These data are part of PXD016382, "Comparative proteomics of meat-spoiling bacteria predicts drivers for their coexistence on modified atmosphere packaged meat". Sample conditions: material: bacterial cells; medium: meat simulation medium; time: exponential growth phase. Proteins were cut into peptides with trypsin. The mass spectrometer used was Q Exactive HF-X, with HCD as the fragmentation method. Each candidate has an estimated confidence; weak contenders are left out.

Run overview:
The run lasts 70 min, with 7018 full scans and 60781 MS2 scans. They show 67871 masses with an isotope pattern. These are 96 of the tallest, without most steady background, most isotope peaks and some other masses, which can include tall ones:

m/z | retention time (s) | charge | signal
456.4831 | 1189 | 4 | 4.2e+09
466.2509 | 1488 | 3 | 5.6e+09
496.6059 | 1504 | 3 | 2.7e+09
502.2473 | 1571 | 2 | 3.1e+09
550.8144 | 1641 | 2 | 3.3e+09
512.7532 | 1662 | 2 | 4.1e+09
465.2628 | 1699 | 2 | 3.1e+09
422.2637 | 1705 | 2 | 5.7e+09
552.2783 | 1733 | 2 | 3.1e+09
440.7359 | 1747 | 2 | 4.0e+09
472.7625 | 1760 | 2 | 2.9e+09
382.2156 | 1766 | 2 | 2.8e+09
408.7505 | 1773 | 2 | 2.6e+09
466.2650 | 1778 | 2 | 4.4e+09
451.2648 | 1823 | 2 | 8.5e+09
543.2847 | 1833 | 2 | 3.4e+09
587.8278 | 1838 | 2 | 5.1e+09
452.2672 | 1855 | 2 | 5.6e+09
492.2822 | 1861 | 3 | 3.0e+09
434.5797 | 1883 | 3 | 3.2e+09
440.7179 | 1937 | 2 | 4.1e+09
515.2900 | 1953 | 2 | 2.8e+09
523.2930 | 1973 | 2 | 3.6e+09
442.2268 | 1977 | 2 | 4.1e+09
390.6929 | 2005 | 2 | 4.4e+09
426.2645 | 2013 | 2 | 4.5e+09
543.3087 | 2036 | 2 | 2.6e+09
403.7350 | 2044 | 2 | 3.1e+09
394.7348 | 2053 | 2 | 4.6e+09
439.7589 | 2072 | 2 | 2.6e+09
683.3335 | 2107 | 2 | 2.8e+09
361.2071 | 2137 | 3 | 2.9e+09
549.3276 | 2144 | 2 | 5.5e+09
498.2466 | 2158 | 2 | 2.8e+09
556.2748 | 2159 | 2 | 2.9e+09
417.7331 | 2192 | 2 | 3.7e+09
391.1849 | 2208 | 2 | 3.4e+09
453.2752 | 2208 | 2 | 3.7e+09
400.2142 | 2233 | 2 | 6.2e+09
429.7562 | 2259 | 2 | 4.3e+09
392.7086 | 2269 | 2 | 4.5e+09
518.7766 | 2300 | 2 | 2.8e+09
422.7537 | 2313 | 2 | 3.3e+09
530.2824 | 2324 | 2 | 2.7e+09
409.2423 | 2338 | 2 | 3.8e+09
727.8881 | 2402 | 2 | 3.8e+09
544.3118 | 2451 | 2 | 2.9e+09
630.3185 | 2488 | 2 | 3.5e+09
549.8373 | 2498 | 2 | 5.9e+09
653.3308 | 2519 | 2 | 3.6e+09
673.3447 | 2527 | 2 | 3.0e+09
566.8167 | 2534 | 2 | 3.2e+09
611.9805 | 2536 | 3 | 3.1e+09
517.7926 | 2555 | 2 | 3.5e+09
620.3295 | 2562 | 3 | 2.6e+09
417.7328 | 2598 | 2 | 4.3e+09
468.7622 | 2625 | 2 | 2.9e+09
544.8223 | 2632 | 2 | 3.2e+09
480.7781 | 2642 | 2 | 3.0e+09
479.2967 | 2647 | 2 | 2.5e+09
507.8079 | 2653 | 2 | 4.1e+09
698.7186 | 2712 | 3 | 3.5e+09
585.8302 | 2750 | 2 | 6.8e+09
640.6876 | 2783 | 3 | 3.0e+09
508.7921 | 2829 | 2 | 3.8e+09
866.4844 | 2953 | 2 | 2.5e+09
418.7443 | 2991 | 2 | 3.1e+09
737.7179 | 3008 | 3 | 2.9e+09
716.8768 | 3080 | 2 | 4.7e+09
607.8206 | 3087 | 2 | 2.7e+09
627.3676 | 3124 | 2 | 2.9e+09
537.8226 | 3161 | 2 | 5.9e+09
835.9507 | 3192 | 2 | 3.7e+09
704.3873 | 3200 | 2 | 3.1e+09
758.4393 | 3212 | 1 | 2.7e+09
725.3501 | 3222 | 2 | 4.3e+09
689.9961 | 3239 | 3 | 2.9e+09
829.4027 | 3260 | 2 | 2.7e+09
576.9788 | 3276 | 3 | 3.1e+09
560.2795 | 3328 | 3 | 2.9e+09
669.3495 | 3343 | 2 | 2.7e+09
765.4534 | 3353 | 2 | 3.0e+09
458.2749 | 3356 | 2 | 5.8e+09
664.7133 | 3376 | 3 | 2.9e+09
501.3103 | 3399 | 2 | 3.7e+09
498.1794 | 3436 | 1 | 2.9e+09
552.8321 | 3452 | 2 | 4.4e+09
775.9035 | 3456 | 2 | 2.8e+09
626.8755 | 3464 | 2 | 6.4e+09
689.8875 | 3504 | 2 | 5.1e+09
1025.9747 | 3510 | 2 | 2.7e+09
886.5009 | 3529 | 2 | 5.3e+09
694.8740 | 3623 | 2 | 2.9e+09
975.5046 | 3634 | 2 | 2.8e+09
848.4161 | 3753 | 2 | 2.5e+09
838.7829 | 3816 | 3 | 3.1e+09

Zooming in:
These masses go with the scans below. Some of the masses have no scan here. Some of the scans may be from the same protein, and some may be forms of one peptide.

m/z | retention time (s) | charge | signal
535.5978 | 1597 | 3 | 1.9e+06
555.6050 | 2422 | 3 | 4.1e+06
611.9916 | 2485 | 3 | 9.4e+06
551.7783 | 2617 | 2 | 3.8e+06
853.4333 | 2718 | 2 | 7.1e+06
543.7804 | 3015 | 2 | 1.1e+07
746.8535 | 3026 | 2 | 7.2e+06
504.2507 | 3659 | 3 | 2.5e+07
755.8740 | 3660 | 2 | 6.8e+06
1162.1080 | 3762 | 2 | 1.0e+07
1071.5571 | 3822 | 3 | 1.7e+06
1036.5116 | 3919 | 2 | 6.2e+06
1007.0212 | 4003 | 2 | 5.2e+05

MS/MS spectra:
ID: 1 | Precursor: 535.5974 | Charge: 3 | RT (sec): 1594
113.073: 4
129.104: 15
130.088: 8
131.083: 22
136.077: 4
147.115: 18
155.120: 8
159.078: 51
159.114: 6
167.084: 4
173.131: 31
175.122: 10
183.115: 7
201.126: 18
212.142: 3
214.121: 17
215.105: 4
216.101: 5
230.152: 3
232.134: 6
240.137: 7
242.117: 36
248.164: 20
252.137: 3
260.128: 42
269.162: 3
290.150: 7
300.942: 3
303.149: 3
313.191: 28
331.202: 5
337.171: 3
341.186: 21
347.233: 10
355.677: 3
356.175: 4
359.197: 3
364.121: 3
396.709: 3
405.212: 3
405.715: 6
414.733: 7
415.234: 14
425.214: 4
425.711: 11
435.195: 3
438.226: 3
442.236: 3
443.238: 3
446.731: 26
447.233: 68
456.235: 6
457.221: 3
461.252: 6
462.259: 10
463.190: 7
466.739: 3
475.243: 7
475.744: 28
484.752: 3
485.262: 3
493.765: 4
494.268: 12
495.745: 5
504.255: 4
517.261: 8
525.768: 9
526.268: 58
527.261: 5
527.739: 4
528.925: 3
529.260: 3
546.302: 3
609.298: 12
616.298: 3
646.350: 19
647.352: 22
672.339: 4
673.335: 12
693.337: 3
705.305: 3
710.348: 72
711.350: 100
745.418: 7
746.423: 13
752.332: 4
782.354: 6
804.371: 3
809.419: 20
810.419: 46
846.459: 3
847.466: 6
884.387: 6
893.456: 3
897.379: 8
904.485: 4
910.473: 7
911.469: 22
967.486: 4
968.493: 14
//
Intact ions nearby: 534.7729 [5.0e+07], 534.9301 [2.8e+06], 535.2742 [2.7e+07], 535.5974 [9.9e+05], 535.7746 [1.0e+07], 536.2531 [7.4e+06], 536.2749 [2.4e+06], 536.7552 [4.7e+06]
Peak identities: nothing assigned
Best match: unknown

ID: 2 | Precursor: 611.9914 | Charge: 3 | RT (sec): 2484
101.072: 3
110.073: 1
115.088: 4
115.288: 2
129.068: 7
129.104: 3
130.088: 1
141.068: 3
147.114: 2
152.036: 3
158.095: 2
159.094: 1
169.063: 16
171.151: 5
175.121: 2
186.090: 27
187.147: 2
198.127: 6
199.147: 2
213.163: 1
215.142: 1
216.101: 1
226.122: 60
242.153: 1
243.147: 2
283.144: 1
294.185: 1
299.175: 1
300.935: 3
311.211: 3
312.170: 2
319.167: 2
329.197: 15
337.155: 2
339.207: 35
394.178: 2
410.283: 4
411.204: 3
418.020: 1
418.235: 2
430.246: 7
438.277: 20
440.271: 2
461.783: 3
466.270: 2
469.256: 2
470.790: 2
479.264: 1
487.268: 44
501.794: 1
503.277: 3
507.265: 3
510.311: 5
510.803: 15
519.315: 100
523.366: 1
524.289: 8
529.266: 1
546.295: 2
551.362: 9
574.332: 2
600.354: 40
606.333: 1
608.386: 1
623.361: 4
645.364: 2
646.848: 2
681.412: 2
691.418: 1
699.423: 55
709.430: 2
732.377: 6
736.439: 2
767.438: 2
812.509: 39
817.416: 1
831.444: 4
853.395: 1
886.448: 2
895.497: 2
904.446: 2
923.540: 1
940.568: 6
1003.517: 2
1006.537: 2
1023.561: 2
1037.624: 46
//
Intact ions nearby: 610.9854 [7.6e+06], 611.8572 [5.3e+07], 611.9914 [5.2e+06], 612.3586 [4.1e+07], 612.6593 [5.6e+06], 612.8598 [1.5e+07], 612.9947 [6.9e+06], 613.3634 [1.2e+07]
Peak identities: 147.114 = y1, 319.167 = y3, 418.235 = y4, 546.295 = y5, 732.377 = y6, 831.444 = y7, 645.364 = b7, 817.416 = b9, 904.446 = b10, 1003.517 = b11, 129.104 = y1-H2O, 130.088 = y1-NH3, 529.266 = y5-NH3, 311.211 = b3-H2O, 101.072 = Q immonium, 159.094 = W immonium
Best match: KISGTTGGDSVVWQVGDK
Assignment confidence: strong, 90%
Other candidates: none
Probably co-isolated: GQPQIVIGTPGR [z=2] - 175.121 = y1, 186.090 = b2, 283.144 = b3, 329.197 = y3, 411.204 = b4, 430.246 = y4, 487.268 = y5, 524.289 = b5, 600.354 = y6, 623.361 = b6, 699.423 = y7, 736.439 = b7, 812.509 = y8, 940.568 = y9, 1037.624 = y10

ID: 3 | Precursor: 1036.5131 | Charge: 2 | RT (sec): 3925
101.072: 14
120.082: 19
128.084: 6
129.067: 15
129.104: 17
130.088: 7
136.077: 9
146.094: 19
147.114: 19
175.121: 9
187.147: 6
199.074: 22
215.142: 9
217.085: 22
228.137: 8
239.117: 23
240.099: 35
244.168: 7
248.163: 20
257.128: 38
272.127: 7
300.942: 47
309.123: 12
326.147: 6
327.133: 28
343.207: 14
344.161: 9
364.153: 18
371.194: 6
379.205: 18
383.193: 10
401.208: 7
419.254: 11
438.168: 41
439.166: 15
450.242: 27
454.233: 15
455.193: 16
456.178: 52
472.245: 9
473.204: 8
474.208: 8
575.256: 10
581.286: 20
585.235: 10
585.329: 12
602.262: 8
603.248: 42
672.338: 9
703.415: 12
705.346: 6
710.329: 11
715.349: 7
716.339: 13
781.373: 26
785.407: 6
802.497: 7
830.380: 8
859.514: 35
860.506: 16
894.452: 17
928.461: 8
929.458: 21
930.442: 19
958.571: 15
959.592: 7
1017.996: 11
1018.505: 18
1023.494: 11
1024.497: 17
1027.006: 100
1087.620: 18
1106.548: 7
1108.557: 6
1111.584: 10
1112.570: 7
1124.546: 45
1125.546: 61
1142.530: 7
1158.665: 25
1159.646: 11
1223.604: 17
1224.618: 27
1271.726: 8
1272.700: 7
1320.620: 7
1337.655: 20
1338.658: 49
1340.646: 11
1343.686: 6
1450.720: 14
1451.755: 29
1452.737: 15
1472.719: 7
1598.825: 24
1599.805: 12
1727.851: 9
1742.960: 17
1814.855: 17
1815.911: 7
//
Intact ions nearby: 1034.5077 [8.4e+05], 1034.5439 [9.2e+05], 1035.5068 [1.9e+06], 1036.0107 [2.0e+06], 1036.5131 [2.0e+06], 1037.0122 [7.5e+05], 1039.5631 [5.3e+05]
Peak identities: 147.114 = y1, 248.163 = y2, 379.205 = y3, 450.242 = y4, 581.286 = y5, 710.329 = y6, 781.373 = y7, 894.452 = y8, 1023.494 = y9, 1124.546 = y10, 1223.604 = y11, 1337.655 = y12, 257.128 = b2, 344.161 = b3, 473.204 = b4, 129.104 = y1-H2O, 130.088 = y1-NH3, 1320.620 = y12-NH3, 239.117 = b2-H2O, 240.099 = b2-NH3, 326.147 = b3-H2O, 327.133 = b3-NH3, 455.193 = b4-H2O, 456.178 = b4-NH3, 602.262 = b5-H2O, 603.248 = b5-NH3, 715.349 = b6-H2O, 716.339 = b6-NH3, 830.380 = b7-NH3, 928.461 = b8-H2O, 1472.719 = b13-NH3, 101.072 = a1, 1027.006 = prec-NH3 2+, 364.153 = internal SEF, 120.082 = F immonium, 929.458 = b8-H2O iso1, 1024.497 = y9 iso1, 1125.546 = y10 iso1, 1224.618 = y11 iso1, 1338.658 = y12 iso1
Best match: QQSEFLNVTELAEMAMTK via the M+2 peak
Assignment confidence: very strong, 99%
Other candidates: none

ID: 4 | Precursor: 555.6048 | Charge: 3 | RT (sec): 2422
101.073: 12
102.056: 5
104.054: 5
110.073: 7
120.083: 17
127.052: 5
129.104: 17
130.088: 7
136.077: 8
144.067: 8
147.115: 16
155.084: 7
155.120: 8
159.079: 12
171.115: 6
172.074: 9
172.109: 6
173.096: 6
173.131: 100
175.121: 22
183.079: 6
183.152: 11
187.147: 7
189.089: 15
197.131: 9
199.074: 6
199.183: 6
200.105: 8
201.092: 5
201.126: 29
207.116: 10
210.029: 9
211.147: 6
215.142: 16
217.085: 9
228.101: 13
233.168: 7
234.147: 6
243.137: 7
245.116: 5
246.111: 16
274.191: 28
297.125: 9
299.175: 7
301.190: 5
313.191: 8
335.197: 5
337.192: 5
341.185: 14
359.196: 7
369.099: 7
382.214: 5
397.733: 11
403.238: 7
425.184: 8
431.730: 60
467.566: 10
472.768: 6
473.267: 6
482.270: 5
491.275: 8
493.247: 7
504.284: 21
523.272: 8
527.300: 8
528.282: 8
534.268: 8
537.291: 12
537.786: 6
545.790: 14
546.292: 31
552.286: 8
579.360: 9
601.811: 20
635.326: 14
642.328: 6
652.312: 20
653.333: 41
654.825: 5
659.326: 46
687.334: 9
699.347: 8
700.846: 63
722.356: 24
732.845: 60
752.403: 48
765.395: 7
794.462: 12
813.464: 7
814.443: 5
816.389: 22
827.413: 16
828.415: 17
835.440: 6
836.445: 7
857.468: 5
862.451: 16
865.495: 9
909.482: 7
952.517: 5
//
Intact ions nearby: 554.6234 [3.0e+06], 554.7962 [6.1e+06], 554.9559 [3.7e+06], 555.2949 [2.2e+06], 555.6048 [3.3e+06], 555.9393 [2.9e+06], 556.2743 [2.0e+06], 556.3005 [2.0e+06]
Peak identities: 175.121 = y1, 472.768 = y7 2+, 537.291 = y8 2+, 601.811 = y9 2+, 659.326 = y10 2+, 732.845 = y11 2+, 201.126 = b2, 528.282 = y8-H2O 2+, 700.846 = y11-CH4SO 2+, 173.131 = a2, 534.268 = prec-CH4SO 3+, 102.056 = E immonium, 104.054 = M immonium, 473.267 = y7 2+ iso1
Best match: SLM[Oxidation]DEELLEEERR
Assignment confidence: very strong, 99%
Other candidates: none
Probably co-isolated: TGSIVTYDVR [z=2] - 159.079 = b2, 246.111 = b3, 274.191 = y2, 359.196 = b4, 552.286 = y4, 653.333 = y5, 752.403 = y6, 865.495 = y7, 952.517 = y8

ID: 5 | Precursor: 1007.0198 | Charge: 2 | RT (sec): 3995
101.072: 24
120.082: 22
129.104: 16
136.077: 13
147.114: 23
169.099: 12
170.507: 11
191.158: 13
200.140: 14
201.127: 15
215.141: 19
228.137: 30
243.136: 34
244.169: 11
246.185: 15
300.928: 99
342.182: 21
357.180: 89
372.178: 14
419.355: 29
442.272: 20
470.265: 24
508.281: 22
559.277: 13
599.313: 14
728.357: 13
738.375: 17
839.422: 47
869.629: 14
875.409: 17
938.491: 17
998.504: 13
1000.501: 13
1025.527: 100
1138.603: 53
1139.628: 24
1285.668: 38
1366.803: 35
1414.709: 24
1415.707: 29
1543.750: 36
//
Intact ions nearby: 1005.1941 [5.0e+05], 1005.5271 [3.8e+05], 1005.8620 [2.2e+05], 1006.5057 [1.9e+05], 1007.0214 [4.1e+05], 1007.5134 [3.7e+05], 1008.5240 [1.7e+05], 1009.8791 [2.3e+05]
Peak identities: 147.114 = y1, 246.185 = y2, 508.281 = y4, 738.375 = y6, 839.422 = y7, 938.491 = y8, 1025.527 = y9, 1138.603 = y10, 1285.668 = y11, 1414.709 = y12, 1543.750 = y13, 243.136 = b2, 357.180 = b3, 470.265 = b4, 599.313 = b5, 728.357 = b6, 875.409 = b7, 129.104 = y1-H2O, 215.141 = a2, 442.272 = a4, 998.504 = prec-NH3 2+, 200.140 = internal NL-CO, 201.127 = internal LS, 228.137 = internal NL, 372.178 = internal LEE, 120.082 = F immonium, 1415.707 = y12 iso1
Best match: LENLEEFLSVTTEFDVK
Assignment confidence: very strong, 99%
Other candidates: none

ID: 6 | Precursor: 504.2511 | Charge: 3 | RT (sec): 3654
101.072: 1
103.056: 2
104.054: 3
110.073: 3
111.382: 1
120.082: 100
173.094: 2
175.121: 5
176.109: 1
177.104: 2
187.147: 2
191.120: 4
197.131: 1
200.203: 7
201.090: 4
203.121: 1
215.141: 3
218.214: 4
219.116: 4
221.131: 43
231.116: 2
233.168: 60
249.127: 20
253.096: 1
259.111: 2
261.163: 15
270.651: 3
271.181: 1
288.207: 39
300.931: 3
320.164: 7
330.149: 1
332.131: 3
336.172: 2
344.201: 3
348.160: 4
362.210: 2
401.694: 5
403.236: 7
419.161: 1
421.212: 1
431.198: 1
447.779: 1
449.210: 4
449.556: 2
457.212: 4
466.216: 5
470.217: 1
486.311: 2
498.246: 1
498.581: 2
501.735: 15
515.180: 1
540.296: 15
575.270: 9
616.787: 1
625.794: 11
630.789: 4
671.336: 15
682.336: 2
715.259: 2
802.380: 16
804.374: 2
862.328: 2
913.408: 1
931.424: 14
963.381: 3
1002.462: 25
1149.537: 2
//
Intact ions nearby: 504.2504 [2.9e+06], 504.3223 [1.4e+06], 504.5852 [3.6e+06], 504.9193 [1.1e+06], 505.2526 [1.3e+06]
Peak identities: 175.121 = y1, 288.207 = y2, 403.236 = y3, 540.296 = y4, 270.651 = y4 2+, 671.336 = y5, 336.172 = y5 2+, 802.380 = y6, 401.694 = y6 2+, 931.424 = y7, 466.216 = y7 2+, 1002.462 = y8, 501.735 = y8 2+, 1149.537 = y9, 575.270 = y9 2+, 625.794 = y10 2+, 682.336 = y11 2+, 261.163 = b2, 362.210 = b3, 271.181 = y2-NH3, 913.408 = y7-H2O, 457.212 = y7-H2O 2+, 616.787 = y10-H2O 2+, 344.201 = b3-H2O, 233.168 = a2, 498.246 = prec-H2O 3+, 173.094 = internal AE-CO, 187.147 = internal LT-CO, 191.120 = internal FA-CO, 197.131 = internal LT-H2O, 201.090 = internal AE, 215.141 = internal LT, 219.116 = internal FA, 221.131 = internal TF-CO, 231.116 = internal TF-H2O, 249.127 = internal TF, 253.096 = internal HD, 320.164 = internal TFA, 330.149 = internal FAE-H2O, 332.131 = internal AEM, 348.160 = internal FAE, 449.210 = internal TFAE, 515.180 = internal MMHD, 104.054 = M immonium, 110.073 = H immonium, 120.082 = F immonium, 498.581 = prec-H2O 3+ iso1
Best match: FLTFAEMMHDLR
Assignment confidence: very strong, 99%
Other candidates: none

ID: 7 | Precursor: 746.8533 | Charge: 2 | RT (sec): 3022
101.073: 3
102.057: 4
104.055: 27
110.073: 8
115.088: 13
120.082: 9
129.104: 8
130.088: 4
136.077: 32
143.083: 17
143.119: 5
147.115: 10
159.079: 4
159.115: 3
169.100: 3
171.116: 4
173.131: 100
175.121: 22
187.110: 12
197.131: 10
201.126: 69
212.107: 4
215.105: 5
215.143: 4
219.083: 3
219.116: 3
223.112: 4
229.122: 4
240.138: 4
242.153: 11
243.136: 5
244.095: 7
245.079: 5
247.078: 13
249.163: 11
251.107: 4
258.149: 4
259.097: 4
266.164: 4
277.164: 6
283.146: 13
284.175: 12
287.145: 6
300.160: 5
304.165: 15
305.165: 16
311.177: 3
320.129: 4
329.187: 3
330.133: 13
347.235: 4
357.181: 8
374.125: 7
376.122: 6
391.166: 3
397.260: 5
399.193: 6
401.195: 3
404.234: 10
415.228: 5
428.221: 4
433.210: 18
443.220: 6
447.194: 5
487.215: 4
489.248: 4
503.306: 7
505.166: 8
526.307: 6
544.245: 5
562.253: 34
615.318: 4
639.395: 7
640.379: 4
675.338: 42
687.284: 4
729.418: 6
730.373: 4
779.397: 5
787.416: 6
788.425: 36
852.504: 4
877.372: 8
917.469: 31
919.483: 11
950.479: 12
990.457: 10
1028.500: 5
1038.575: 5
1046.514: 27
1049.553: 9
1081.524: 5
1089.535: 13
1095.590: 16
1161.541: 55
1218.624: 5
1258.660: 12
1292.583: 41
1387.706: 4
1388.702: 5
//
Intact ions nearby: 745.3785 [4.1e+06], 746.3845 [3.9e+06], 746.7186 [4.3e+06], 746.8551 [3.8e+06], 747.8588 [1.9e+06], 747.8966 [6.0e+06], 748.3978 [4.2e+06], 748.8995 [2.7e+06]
Peak identities: 175.121 = y1, 304.165 = y2, 433.210 = y3, 562.253 = y4, 675.338 = y5, 788.425 = y6, 917.469 = y7, 1046.514 = y8, 1161.541 = y9, 1292.583 = y10, 201.126 = b2, 447.194 = b4, 544.245 = y4-H2O, 1028.500 = y8-H2O, 173.131 = a2, 215.143 = internal EL-CO, 219.083 = internal MD-CO, 243.136 = internal EL, 245.079 = internal DE, 247.078 = internal MD, 259.097 = internal EE, 374.125 = internal DEE, 376.122 = internal MDE, 505.166 = internal MDEE, 102.057 = E immonium, 104.055 = M immonium
Best match: SLMDEELLEEER
Assignment confidence: very strong, 99%
Other candidates: none
Probably co-isolated: AAVSASYSLEYGGENVLEIHK [z=3] - 143.083 = b2, 147.115 = y1, 242.153 = b3, 284.175 = y2, 329.187 = b4, 397.260 = y3, 526.307 = y4, 639.395 = y5, 852.504 = y7, 1038.575 = y9, 1095.590 = y10, 1258.660 = y11, 1387.706 = y12

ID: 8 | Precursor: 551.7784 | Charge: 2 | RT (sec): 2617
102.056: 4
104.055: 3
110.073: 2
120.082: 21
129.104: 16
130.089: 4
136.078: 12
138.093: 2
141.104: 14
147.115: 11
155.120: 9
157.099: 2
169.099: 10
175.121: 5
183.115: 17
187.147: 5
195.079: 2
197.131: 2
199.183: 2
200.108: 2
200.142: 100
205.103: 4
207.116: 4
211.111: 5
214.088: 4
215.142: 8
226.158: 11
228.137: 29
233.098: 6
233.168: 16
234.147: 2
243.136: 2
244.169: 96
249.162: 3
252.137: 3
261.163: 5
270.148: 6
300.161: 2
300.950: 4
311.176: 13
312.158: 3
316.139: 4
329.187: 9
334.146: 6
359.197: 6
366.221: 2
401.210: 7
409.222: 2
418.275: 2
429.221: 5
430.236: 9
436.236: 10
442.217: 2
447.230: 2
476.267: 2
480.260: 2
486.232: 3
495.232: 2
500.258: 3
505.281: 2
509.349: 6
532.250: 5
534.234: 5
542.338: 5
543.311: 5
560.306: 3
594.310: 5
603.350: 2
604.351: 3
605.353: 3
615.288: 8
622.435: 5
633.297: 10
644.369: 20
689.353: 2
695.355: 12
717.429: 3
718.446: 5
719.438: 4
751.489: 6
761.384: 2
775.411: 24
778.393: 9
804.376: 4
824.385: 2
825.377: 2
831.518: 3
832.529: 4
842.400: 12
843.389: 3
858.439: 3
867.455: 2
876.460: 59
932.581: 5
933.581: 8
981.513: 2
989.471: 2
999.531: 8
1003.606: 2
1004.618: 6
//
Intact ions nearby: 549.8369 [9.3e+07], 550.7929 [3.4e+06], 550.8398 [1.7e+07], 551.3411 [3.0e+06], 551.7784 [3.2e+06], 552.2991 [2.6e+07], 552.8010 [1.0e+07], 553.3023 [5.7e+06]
Peak identities: 175.121 = y1, 409.222 = y3, 480.260 = y4, 594.310 = y5, 695.355 = y6, 842.400 = y7, 989.471 = y8, 495.232 = y8 2+, 261.163 = b2, 778.393 = y7-CH4SO, 824.385 = y7-H2O, 825.377 = y7-NH3, 486.232 = y8-H2O 2+, 233.168 = a2, 104.055 = M immonium, 120.082 = F immonium
Best match: LFM[Oxidation]TNAFSR
Assignment confidence: strong, 90%
Other candidates: none
Probably co-isolated: NLTMTIADPK [z=2] - 147.115 = y1, 228.137 = b2, 244.169 = y2, 329.187 = b3, 359.197 = y3, 430.236 = y4, 644.369 = y6, 775.411 = y7, 876.460 = y8

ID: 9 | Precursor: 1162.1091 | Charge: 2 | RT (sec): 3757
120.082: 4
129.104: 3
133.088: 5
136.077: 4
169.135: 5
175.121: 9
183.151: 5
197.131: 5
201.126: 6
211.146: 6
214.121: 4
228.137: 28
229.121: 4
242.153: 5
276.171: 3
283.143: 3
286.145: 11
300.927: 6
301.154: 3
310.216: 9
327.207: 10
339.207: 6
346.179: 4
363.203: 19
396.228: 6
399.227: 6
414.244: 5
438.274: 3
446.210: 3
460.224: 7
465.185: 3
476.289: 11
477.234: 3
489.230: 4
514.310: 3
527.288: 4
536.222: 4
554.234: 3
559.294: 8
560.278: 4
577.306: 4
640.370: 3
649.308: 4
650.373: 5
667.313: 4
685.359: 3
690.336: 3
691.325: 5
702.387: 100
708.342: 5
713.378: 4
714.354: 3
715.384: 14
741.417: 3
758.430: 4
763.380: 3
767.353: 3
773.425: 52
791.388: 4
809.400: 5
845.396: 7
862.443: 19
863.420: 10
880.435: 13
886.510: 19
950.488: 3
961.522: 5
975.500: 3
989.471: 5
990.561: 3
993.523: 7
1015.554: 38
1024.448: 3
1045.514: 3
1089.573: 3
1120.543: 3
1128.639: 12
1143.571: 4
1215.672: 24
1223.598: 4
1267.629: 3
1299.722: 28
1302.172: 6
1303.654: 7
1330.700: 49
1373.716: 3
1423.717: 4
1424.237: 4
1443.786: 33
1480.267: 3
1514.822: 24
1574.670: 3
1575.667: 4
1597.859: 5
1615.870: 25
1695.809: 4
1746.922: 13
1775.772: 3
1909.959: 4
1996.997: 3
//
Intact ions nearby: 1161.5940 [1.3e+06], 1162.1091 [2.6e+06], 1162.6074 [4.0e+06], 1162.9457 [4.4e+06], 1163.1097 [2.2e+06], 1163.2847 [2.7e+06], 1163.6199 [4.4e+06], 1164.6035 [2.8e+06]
Peak identities: 175.121 = y1, 276.171 = y2, 363.203 = y3, 476.289 = y4, 702.387 = y6, 773.425 = y7, 886.510 = y8, 1015.554 = y9, 1128.639 = y10, 1215.672 = y11, 1330.700 = y12, 1443.786 = y13, 1514.822 = y14, 1615.870 = y15, 1746.922 = y16, 1996.997 = y18, 228.137 = b2, 327.207 = b3, 414.244 = b4, 577.306 = b5, 708.342 = b6, 809.400 = b7, 880.435 = b8, 993.523 = b9, 346.179 = y3-NH3, 685.359 = y6-NH3, 1597.859 = y15-H2O, 396.228 = b4-H2O, 559.294 = b5-H2O, 560.278 = b5-NH3, 690.336 = b6-H2O, 691.325 = b6-NH3, 791.388 = b7-H2O, 975.500 = b9-H2O, 201.126 = internal SI, 214.121 = internal NV, 229.121 = internal ID, 283.143 = internal NVS-H2O, 301.154 = internal NVS, 136.077 = Y immonium
Best match: LNVSYMTAIDSIELAPEISTR
Assignment confidence: very strong, 99%
Other candidates: none

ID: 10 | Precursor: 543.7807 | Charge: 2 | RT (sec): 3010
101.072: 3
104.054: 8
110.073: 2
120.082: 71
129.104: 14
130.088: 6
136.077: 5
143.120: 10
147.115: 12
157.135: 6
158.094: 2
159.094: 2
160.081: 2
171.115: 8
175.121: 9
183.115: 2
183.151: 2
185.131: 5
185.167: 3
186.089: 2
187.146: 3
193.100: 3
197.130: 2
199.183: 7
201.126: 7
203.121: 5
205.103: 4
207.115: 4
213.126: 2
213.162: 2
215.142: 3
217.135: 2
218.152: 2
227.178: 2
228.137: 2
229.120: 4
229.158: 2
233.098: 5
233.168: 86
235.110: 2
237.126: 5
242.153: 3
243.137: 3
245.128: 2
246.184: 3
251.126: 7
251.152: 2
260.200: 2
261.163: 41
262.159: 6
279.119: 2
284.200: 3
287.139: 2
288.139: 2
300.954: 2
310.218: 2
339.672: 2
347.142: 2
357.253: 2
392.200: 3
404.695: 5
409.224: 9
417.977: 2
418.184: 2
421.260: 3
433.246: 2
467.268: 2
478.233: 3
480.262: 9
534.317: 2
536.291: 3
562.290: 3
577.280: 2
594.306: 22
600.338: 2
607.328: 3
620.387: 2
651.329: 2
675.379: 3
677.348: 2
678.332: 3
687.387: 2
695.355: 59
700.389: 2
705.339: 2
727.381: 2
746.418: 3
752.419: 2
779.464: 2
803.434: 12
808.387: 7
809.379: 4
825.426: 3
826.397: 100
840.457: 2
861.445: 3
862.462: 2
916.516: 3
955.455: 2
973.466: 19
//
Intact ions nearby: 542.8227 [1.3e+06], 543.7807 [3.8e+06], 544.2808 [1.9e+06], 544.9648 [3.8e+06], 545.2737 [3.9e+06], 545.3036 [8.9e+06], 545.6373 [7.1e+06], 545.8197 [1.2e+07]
Against scan 8, this peptide measures about 16.00 Da lighter. Shared peaks include that scan's b2, y1, y3, y4, y5 and y6. Shifted by that mass: scan 8's y7 to 826.397, y8 to 973.466.
Peak identities: 175.121 = y1, 409.224 = y3, 480.262 = y4, 594.306 = y5, 695.355 = y6, 826.397 = y7, 973.466 = y8, 261.163 = b2, 678.332 = b6, 158.094 = y1-NH3, 245.128 = y2-NH3, 577.280 = y5-NH3, 677.348 = y6-H2O, 339.672 = y6-NH3 2+, 808.387 = y7-H2O, 404.695 = y7-H2O 2+, 955.455 = y8-H2O, 478.233 = y8-H2O 2+, 233.168 = a2, 186.089 = internal NA, 205.103 = internal MT-CO, 207.115 = internal FS-CO, 233.098 = internal MT, 235.110 = internal FS, 251.126 = internal FM-CO, 279.119 = internal FM, 287.139 = internal TNA, 347.142 = internal MTN, 104.054 = M immonium, 120.082 = F immonium
Best match: LFMTNAFSR
Assignment confidence: very strong, 99%
Other candidates: none

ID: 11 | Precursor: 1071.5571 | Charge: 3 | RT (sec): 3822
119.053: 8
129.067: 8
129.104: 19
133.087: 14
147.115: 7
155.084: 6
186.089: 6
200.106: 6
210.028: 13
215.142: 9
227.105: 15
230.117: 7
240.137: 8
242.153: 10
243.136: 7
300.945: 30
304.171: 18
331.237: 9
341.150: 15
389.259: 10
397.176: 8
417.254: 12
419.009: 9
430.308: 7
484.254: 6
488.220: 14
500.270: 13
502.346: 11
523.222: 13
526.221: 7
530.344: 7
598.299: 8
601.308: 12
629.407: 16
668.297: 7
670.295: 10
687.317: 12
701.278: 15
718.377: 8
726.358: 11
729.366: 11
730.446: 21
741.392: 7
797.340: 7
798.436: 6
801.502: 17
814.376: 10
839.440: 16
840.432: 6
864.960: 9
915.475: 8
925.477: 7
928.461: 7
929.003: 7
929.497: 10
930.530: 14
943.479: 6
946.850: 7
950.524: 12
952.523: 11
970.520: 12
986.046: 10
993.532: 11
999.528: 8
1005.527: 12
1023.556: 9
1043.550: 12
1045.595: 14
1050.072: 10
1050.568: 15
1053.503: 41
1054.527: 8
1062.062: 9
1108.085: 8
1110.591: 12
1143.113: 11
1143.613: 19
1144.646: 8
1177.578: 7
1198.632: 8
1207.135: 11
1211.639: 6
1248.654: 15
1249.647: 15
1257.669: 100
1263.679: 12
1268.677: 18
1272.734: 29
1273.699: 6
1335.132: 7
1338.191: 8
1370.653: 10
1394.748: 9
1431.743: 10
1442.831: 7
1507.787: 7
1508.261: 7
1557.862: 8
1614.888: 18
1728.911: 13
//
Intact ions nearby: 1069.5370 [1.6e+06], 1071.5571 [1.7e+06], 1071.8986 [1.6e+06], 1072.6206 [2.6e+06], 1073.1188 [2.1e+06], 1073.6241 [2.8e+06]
Peak identities: nothing assigned
Best match: no confident match

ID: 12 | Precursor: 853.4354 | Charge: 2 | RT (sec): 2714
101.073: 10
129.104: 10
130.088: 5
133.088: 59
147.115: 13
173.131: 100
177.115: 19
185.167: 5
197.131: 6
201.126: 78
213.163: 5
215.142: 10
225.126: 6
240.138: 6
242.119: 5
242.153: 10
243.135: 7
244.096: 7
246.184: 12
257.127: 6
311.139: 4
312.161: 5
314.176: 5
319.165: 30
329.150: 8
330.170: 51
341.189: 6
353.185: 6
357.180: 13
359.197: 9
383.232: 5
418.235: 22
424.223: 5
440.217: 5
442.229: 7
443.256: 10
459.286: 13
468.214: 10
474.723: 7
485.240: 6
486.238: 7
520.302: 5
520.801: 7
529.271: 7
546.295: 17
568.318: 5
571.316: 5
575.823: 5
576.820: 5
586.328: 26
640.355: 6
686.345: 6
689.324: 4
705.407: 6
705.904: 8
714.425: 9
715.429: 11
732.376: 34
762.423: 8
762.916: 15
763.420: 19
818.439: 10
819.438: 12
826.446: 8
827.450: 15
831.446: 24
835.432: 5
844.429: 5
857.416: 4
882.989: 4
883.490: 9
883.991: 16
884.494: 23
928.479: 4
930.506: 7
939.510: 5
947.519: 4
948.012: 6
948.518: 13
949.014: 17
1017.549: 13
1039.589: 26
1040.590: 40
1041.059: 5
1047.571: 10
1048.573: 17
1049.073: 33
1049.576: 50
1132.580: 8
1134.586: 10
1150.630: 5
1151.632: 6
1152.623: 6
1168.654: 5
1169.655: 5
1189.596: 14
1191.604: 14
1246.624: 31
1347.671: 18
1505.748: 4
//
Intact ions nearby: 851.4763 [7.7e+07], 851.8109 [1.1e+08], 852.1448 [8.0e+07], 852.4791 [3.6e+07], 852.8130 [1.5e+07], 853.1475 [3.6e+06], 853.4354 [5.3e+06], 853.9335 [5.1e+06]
Compared with scan 2, the neutral mass is about 128.10 Da lighter. The peaks in common include scan 2's y1, y3, y4, y5, y6 and y7. Moved by the same mass: scan 2's b9 to 689.324 (b8 here).
Peak identities: 147.115 = y1, 319.165 = y3, 418.235 = y4, 546.295 = y5, 732.376 = y6, 831.446 = y7, 1017.549 = y9, 1132.580 = y10, 1189.596 = y11, 1246.624 = y12, 1347.671 = y13, 1505.748 = y15, 201.126 = b2, 359.197 = b4, 689.324 = b8, 129.104 = y1-H2O, 130.088 = y1-NH3, 529.271 = y5-NH3, 240.138 = b3-H2O, 341.189 = b4-H2O, 857.416 = b10-H2O, 173.131 = a2, 844.429 = prec-H2O 2+, 101.073 = Q immonium
Best match: ISGTTGGDSVVWQVGDK
Assignment confidence: very strong, 99%
Other candidates: none

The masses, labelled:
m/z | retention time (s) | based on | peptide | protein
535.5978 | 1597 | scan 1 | unassigned | -
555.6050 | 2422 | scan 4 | SLM[Oxidation]DEELLEEERR | pcrA
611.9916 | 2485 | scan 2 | KISGTTGGDSVVWQVGDK | pcrA
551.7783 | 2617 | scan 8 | LFM[Oxidation]TNAFSR | pcrA
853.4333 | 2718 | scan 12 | ISGTTGGDSVVWQVGDK | pcrA
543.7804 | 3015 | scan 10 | LFMTNAFSR | pcrA
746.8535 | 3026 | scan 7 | SLMDEELLEEER | pcrA
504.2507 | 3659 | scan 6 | FLTFAEMMHDLR | pcrA
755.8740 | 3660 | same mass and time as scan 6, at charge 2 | FLTFAEMMHDLR | pcrA
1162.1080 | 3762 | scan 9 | LNVSYMTAIDSIELAPEISTR | pcrA
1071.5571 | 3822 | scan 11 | unassigned | -
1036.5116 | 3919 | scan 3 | QQSEFLNVTELAEMAMTK via the M+2 peak | pcrA
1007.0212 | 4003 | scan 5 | LENLEEFLSVTTEFDVK | pcrA

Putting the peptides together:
- Scans 2, 3, 4, 5, 6, 7, 8, 9, 10 and 12: 9 peptides of ATP-dependent DNA helicase (pcrA, A0AB35FZY1). These scans cover residues 436-456, 461-490, 509-525, 591-603, 616-624 and 684-701 of its 747 residues.